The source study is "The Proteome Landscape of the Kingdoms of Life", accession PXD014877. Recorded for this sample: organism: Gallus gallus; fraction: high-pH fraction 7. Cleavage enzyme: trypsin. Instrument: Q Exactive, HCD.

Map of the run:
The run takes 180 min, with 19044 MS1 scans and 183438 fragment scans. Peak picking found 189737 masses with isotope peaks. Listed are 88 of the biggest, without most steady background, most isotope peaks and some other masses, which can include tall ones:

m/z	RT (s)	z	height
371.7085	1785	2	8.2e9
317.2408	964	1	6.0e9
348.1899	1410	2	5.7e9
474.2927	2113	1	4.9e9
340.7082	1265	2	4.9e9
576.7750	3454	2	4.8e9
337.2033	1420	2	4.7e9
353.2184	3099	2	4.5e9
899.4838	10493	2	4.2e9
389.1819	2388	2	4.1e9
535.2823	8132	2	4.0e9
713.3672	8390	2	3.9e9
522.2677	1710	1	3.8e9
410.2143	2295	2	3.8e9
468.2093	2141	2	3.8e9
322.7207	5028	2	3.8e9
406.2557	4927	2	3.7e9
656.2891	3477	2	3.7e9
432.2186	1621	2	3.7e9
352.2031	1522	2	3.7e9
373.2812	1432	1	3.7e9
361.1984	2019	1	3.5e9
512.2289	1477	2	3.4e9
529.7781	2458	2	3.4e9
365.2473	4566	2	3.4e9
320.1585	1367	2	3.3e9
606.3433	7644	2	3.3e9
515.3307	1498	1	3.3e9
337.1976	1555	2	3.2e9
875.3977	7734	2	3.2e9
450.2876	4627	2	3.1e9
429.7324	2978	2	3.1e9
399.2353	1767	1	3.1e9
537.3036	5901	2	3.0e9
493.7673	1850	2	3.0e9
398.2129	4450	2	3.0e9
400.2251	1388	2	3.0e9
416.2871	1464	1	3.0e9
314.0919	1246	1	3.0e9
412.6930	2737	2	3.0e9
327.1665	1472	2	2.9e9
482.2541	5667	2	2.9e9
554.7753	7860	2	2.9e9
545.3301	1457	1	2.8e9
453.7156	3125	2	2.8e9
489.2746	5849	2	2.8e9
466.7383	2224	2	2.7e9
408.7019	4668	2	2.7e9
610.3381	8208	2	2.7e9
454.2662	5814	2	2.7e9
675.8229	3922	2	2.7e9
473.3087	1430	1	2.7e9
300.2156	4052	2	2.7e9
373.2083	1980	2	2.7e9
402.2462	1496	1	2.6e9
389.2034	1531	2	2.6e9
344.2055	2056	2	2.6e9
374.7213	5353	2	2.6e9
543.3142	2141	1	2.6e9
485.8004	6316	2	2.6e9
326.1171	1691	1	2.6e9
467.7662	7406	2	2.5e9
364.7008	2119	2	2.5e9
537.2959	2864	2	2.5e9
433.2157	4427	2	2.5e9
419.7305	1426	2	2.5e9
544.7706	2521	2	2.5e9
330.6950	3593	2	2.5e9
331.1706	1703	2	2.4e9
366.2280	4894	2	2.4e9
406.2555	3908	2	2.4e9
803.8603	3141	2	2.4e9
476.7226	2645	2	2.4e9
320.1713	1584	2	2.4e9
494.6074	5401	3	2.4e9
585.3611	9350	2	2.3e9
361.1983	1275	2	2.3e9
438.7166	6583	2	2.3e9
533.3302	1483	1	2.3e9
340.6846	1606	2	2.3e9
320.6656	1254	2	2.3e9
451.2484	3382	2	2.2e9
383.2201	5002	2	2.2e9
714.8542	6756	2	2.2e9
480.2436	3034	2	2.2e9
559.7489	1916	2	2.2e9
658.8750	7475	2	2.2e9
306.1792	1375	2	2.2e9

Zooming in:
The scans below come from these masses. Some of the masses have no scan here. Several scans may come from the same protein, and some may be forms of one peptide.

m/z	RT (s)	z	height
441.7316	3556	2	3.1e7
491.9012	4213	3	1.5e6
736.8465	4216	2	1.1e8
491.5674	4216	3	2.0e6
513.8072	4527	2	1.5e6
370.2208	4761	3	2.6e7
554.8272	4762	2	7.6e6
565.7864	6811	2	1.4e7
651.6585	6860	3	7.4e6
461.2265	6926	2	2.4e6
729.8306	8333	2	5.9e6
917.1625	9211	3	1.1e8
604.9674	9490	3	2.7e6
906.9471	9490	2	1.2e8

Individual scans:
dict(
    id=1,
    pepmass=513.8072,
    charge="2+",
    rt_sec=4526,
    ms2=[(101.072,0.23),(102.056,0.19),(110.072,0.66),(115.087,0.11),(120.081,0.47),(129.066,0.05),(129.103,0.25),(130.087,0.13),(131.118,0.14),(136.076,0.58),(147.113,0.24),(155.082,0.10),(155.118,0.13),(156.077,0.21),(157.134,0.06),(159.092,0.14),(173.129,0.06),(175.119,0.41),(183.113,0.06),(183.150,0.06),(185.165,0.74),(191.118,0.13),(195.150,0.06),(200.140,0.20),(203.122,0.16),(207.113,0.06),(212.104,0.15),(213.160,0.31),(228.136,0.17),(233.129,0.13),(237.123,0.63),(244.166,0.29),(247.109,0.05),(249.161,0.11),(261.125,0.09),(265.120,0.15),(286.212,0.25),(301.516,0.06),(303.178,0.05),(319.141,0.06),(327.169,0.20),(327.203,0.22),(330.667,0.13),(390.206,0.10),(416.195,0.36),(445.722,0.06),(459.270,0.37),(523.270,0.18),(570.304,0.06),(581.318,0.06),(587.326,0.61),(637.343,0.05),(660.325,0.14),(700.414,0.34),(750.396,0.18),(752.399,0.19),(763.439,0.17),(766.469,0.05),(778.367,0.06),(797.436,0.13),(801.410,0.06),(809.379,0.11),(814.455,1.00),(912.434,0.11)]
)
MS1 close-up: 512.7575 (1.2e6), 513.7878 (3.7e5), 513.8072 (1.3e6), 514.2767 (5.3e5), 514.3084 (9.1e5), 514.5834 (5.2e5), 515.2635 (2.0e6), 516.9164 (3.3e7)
Peak annotations: y1 (175.12) | y2 (303.18) | y4 (459.27) | y5 (587.33) | y6 (700.41) | y7 (814.46) | b2 (213.16) | b3 (327.20) | y5-NH3 (570.30) | y7-NH3 (797.44) | b2-H2O (195.15) | a2 (185.17) | Q immonium (101.07)
Plausible peptides:
#1 VLNIQGVQR | 99%
From: Dynein heavy chain, cytosolic (DYNC1H1, F1NKL4)

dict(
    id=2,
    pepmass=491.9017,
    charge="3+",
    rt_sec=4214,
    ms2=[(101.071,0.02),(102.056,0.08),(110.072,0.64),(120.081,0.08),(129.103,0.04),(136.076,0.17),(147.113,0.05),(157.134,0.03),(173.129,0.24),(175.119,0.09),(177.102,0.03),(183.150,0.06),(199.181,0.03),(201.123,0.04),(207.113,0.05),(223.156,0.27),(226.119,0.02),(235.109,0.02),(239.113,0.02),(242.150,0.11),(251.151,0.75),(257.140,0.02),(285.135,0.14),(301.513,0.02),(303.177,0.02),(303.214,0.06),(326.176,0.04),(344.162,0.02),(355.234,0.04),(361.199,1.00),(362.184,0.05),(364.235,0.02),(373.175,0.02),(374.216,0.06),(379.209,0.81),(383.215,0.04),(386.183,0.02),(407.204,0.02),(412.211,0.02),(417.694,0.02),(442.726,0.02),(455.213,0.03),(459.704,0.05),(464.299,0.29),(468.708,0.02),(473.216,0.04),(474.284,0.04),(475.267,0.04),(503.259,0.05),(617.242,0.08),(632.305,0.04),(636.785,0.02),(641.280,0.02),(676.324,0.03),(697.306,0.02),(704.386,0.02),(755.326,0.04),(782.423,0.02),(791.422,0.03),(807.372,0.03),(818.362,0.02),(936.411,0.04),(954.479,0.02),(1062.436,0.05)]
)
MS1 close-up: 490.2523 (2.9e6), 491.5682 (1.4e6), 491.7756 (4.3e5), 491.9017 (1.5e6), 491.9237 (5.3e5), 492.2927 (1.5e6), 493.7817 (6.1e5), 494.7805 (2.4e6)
Peak annotations: y1 (175.12) | y2 (303.18) | y3 (374.22) | y4 (503.26) | y5 (632.31) | y7 (818.36) | y9 (1062.44) | y11++ (636.79) | b2 (201.12) | a2 (173.13) | Q immonium (101.07) | E immonium (102.06)
Plausible peptides:
#1 SIPLDEGEEEAQR at M+1 | 90%
From: Dynein heavy chain, cytosolic (DYNC1H1, F1NKL4)

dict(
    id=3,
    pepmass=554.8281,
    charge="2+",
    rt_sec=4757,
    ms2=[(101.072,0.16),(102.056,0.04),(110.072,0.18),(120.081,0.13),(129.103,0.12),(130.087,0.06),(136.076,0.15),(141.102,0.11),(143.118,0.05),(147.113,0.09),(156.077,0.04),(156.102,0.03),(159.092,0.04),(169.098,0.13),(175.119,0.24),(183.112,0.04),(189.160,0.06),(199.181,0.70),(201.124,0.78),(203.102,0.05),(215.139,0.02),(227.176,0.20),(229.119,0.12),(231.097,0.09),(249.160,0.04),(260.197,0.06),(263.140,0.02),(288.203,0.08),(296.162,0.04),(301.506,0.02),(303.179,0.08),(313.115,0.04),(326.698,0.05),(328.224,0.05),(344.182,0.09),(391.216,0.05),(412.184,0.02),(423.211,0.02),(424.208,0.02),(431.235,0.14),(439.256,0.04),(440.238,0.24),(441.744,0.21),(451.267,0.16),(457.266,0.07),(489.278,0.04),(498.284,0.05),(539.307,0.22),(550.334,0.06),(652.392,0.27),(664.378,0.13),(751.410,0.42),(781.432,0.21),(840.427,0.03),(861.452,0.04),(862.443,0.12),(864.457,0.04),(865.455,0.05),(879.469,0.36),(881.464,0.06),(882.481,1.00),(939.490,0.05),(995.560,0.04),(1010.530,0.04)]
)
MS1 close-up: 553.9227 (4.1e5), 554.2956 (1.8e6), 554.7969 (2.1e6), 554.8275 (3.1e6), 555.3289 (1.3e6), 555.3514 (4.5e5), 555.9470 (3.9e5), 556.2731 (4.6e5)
Peak annotations: y1 (175.12) | y2 (303.18) | y3 (440.24) | y4 (539.31) | y5 (652.39) | y5++ (326.70) | y6 (781.43) | y6++ (391.22) | y7 (882.48) | y7++ (441.74) | y8 (995.56) | y8++ (498.28) | b2 (227.18) | b3 (328.22) | b4 (457.27) | y3-NH3 (423.21) | y7-NH3 (865.46) | y8-H2O++ (489.28) | b4-H2O (439.26) | a2 (199.18) | TE-CO internal (203.10) | IT internal (215.14) | TE internal (231.10) | ITE internal (344.18) | Q immonium (101.07) | E immonium (102.06) | H immonium (110.07)
Plausible peptides:
#1 LITELVHQR | 99%
From: Dynein heavy chain, cytosolic (DYNC1H1, F1NKL4) (or a close relative)

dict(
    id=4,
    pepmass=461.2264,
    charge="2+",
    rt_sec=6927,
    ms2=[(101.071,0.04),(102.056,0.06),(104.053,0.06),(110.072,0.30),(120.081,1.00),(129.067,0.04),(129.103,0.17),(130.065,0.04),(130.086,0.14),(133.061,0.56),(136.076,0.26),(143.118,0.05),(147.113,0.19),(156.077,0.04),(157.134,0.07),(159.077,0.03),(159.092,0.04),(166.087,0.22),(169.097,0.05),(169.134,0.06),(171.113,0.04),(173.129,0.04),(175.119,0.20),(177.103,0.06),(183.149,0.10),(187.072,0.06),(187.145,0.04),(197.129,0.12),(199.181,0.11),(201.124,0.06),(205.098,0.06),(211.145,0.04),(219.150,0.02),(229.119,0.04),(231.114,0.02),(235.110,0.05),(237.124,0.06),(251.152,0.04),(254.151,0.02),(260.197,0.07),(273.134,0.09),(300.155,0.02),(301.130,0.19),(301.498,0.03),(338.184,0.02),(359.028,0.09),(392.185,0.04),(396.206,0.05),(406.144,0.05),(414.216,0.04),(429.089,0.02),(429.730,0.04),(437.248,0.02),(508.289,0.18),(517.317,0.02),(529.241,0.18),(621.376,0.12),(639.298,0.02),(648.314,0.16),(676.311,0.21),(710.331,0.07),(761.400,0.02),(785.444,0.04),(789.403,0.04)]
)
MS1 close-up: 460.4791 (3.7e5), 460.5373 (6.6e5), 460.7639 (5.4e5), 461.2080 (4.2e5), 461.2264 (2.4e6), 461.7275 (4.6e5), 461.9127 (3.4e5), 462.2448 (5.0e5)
Peak annotations: y1 (133.06) | b2 (301.13) | b3 (414.22) | b4 (529.24) | b5 (676.31) | b6 (789.40) | y2-NH3 (229.12) | b3-H2O (396.21) | a2 (273.13) | a5 (648.31) | a6 (761.40) | YLD internal (392.19) | H immonium (110.07) | F immonium (120.08) | Y immonium (136.08)
Plausible peptides:
#1 HYLDFIN | 90%
From: Dynein heavy chain, cytosolic (DYNC1H1, F1NKL4) (or a close relative)

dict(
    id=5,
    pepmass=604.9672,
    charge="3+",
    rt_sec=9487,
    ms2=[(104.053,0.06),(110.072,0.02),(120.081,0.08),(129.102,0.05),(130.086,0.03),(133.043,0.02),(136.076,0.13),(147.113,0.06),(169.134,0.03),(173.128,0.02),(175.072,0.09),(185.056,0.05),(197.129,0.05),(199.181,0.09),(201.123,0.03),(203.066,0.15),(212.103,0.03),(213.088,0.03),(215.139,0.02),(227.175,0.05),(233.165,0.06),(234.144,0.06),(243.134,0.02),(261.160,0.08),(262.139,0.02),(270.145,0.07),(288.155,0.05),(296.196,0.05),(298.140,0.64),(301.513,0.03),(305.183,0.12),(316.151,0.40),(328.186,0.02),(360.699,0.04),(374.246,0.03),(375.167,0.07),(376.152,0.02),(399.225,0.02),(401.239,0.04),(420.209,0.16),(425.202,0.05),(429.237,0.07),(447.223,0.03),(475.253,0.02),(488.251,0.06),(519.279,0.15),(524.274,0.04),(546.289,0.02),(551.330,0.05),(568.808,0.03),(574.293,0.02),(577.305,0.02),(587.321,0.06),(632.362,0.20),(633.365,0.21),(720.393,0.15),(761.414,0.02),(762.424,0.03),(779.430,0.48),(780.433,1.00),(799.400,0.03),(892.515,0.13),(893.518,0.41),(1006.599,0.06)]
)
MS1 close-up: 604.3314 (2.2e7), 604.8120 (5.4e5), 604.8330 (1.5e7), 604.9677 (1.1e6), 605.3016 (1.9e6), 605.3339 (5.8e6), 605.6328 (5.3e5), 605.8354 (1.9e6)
Peak annotations: y1 (147.11) | y2 (262.14) | y3 (425.20) | y4 (524.27) | y6 (720.39) | y6++ (360.70) | b2 (212.10) | b3 (375.17) | b4 (488.25) | b5 (587.32) | b7 (799.40) | y1-H2O (129.10) | y1-NH3 (130.09) | M immonium (104.05) | Y immonium (136.08)
Plausible peptides:
#1 PNYIVPDYMPVVYDK | 90%
From: Dynein heavy chain, cytosolic (DYNC1H1, F1NKL4)

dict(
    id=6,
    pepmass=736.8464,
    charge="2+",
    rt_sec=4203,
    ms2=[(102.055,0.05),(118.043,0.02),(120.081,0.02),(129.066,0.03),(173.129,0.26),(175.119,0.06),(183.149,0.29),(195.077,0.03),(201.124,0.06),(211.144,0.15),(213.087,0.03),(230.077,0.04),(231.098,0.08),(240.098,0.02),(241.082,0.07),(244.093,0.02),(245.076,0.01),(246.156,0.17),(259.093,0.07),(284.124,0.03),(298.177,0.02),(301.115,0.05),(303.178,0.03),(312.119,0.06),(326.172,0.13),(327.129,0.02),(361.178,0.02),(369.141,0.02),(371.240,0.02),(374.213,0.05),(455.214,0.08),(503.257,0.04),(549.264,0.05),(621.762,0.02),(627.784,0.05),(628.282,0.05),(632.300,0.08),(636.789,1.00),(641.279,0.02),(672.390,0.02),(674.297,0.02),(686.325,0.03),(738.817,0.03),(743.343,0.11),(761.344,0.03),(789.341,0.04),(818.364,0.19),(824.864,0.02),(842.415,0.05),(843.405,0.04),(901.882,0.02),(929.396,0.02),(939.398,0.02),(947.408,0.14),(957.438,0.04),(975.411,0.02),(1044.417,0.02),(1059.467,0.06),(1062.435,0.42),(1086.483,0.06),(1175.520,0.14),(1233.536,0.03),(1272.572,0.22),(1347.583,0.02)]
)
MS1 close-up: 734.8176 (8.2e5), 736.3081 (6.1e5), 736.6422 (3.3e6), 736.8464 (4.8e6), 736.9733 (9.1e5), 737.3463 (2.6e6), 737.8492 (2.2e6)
Peak annotations: y1 (175.12) | y2 (303.18) | y3 (374.21) | y4 (503.26) | y5 (632.30) | y6 (761.34) | y7 (818.36) | y8 (947.41) | y9 (1062.44) | y10 (1175.52) | y11 (1272.57) | y11++ (636.79) | b2 (201.12) | b3 (298.18) | y8-H2O (929.40) | y9-H2O (1044.42) | y11-H2O++ (627.78) | y11-NH3++ (628.28) | a2 (173.13) | IP-CO internal (183.15) | IP internal (211.14) | EE-CO internal (231.10) | EE-H2O internal (241.08) | DE internal (245.08) | EE internal (259.09) | PLD internal (326.17) | PLDE internal (455.21) | PLDEGE internal (641.28) | E immonium (102.06)
Plausible peptides:
#1 SIPLDEGEEEAQR | 99%
From: Dynein heavy chain, cytosolic (DYNC1H1, F1NKL4)

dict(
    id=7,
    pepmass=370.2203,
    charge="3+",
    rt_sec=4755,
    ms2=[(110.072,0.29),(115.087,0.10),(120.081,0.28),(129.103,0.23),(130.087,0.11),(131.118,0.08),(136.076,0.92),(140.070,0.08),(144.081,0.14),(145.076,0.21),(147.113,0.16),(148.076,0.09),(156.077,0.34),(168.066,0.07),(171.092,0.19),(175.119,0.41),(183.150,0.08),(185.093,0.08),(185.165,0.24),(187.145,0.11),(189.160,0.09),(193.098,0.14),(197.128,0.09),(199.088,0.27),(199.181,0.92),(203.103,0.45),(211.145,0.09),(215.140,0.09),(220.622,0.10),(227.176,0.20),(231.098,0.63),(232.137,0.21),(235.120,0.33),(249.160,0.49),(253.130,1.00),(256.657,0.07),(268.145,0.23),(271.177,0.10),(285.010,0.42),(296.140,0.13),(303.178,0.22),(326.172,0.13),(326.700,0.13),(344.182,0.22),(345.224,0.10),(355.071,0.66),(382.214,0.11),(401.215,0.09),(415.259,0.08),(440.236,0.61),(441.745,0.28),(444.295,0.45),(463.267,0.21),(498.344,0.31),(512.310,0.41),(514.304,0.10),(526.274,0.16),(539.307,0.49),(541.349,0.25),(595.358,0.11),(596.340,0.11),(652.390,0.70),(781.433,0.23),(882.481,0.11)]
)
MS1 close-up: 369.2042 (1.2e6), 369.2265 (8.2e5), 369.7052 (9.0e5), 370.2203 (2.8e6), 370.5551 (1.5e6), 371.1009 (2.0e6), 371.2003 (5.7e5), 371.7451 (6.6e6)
The same neutral mass as scan 3, at another charge and at about the same time. The peaks in common include scan 3's y2, y3, y4, y5, y5++, y6, y7 and y7++.
Peak annotations: y1 (175.12) | y2 (303.18) | y3 (440.24) | y3++ (220.62) | y4 (539.31) | y5 (652.39) | y5++ (326.70) | y6 (781.43) | y7 (882.48) | y7++ (441.75) | b2 (227.18) | y6-H2O++ (382.21) | a2 (199.18) | ITE-H2O internal (326.17) | ITE internal (344.18) | H immonium (110.07)
Plausible peptides:
#1 LITELVHQR | 99%
From: Dynein heavy chain, cytosolic (DYNC1H1, F1NKL4) (or a close relative)

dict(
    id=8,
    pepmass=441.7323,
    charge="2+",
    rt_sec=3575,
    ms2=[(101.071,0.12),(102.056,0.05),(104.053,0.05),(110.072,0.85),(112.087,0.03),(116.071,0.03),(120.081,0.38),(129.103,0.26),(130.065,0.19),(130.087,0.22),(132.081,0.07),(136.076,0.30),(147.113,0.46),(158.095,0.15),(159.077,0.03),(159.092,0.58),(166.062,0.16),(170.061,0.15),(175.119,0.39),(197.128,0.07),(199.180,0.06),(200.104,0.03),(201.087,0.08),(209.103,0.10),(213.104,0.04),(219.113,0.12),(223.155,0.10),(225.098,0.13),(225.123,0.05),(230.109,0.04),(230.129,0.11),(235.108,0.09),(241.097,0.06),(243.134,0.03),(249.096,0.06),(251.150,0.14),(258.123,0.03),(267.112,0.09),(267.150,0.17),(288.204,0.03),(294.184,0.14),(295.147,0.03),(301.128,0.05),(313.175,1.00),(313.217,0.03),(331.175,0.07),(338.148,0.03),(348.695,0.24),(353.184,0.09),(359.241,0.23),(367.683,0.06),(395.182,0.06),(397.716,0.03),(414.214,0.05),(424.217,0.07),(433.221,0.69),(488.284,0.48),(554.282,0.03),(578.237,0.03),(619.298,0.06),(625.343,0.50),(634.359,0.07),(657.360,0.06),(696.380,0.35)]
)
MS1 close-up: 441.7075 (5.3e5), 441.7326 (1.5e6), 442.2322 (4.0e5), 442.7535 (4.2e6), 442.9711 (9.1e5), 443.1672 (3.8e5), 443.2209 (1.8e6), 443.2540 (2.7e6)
Peak annotations: y1 (175.12) | y2 (288.20) | y3 (359.24) | y4 (488.28) | y5 (625.34) | y5++ (313.18) | y6 (696.38) | y6++ (348.70) | b2 (258.12) | b3 (395.18) | y1-NH3 (158.10) | a2 (230.13) | precursor-NH3++ (433.22) | EA internal (201.09) | AH internal (209.10) | AHE internal (338.15) | E immonium (102.06) | H immonium (110.07) | R-NH3 immonium (112.09) | W immonium (159.09)
Plausible peptides:
#1 WAHEALR | 85%
#2 WAHEAIR | 10%
From: Dynein heavy chain, cytosolic (DYNC1H1, F1NKL4) (or a close relative)

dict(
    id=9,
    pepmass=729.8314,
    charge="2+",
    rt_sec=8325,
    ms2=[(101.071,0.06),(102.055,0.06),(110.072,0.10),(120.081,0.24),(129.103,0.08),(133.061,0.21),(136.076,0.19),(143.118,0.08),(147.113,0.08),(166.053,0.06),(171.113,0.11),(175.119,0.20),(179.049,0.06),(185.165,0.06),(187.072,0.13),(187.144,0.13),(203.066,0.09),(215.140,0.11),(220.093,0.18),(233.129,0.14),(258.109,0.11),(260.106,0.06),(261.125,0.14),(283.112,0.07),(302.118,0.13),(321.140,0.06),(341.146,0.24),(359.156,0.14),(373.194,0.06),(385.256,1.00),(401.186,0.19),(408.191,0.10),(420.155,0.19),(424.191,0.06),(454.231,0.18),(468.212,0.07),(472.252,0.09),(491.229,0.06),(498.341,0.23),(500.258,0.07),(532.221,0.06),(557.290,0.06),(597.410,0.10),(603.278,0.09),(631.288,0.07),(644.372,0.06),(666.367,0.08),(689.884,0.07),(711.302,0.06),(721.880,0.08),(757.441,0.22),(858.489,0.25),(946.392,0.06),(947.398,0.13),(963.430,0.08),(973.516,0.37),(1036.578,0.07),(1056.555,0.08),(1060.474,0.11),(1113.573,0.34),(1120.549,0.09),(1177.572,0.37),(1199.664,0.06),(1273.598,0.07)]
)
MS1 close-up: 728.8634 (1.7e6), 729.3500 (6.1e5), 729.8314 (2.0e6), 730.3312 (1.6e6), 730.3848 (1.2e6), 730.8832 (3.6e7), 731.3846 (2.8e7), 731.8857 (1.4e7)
Peak annotations: y1 (133.06) | y2 (220.09) | y3 (321.14) | y4 (468.21) | b2 (187.07) | b3 (258.11) | b4 (359.16) | b6 (603.28) | y2-NH3 (203.07) | y6-NH3 (711.30) | b4-H2O (341.15) | b5-H2O (454.23) | IMQ internal (373.19) | PYF internal (408.19) | Q immonium (101.07) | F immonium (120.08) | Y immonium (136.08)
Plausible peptides:
#1 DAATIMQPYFTSN | 99%
From: Dynein heavy chain, cytosolic (DYNC1H1, F1NKL4)

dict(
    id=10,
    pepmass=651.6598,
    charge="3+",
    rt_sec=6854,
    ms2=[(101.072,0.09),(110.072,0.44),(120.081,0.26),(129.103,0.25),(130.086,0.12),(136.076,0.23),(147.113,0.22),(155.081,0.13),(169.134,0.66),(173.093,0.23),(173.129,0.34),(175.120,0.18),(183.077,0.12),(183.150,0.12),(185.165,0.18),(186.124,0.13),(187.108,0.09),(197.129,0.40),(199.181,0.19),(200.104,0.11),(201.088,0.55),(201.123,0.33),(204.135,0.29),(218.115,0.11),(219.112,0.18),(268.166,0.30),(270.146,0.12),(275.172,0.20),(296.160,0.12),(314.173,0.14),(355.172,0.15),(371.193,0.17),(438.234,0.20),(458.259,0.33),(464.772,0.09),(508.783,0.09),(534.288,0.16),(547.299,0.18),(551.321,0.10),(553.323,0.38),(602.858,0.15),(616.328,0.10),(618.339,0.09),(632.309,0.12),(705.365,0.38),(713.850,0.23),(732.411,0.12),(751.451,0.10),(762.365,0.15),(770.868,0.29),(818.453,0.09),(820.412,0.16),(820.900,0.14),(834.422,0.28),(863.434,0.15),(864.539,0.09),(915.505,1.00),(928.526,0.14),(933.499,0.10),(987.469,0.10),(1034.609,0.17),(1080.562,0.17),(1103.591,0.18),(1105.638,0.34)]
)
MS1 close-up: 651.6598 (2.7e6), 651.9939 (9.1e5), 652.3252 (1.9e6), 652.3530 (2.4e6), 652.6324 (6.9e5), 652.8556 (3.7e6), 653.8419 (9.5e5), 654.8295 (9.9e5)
Peak annotations: y2 (218.12) | y3 (355.17) | y7 (834.42) | y8 (933.50) | y9 (1080.56) | y12++ (713.85) | y13++ (770.87) | y14++ (820.41) | b2 (201.09) | b3 (314.17) | y2-H2O (200.10) | y13-NH3++ (762.37) | b2-H2O (183.08) | b3-H2O (296.16) | a2 (173.09) | Q immonium (101.07) | H immonium (110.07) | F immonium (120.08)
Plausible peptides:
#1 EAIVNSC(cam)VFVHQTLHQA | 99%
From: Dynein heavy chain, cytosolic (DYNC1H1, F1NKL4)

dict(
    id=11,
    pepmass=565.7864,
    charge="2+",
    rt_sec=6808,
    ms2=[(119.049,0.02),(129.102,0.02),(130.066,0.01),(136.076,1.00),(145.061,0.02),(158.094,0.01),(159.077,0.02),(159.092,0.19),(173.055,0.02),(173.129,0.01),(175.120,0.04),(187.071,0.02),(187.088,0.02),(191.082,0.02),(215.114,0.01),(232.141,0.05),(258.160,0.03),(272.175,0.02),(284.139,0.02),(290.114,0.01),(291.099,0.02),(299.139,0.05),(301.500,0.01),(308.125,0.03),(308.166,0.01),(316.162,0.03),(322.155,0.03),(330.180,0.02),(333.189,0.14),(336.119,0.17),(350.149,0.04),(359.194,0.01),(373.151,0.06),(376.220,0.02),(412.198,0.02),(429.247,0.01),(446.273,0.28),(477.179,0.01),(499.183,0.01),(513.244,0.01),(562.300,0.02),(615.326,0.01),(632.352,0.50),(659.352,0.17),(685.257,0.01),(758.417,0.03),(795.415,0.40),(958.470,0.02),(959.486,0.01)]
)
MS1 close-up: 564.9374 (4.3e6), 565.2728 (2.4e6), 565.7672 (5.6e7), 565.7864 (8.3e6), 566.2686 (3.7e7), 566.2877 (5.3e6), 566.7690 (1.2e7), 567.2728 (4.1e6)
Peak annotations: y3 (376.22) | y4 (562.30) | y5 (659.35) | y5++ (330.18) | y6 (758.42) | b2 (187.07) | b3 (373.15) | y1-H2O (129.10) | y3-NH3 (359.19) | a2 (159.08) | W immonium (159.09)
Plausible peptides:
#1 GEWVPWQTK | 80%
From: Dynein heavy chain, cytosolic (DYNC1H1, F1NKL4), if the peptide is right

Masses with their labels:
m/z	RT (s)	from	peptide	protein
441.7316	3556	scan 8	WAHEALR	DYNC1H1 (or a close relative)
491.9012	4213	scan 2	SIPLDEGEEEAQR at M+1	DYNC1H1
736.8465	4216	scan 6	SIPLDEGEEEAQR	DYNC1H1
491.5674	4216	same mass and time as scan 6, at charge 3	SIPLDEGEEEAQR	DYNC1H1
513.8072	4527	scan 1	VLNIQGVQR	DYNC1H1
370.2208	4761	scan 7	LITELVHQR	DYNC1H1 (or a close relative)
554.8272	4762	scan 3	LITELVHQR	DYNC1H1 (or a close relative)
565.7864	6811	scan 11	GEWVPWQTK (uncertain)	DYNC1H1, if the peptide is right
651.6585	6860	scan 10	EAIVNSC(cam)VFVHQTLHQA	DYNC1H1
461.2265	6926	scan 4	HYLDFIN	DYNC1H1 (or a close relative)
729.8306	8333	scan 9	DAATIMQPYFTSN	DYNC1H1
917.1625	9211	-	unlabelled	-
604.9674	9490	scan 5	PNYIVPDYMPVVYDK	DYNC1H1
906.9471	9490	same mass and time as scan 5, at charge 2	PNYIVPDYMPVVYDK	DYNC1H1

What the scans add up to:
- Scans 1, 2, 3, 4, 5, 6, 7, 8, 9 and 10: 8 peptides of Dynein heavy chain, cytosolic (DYNC1H1, F1NKL4). These scans cover residues 1597-1605, 1817-1825, 2390-2402, 2424-2436, 2831-2837, 3124-3138, 3147-3163 and 3181-3187 of its 4652 residues. 3 of the peptides could also come from a close relative. Scan 11 may belong here too.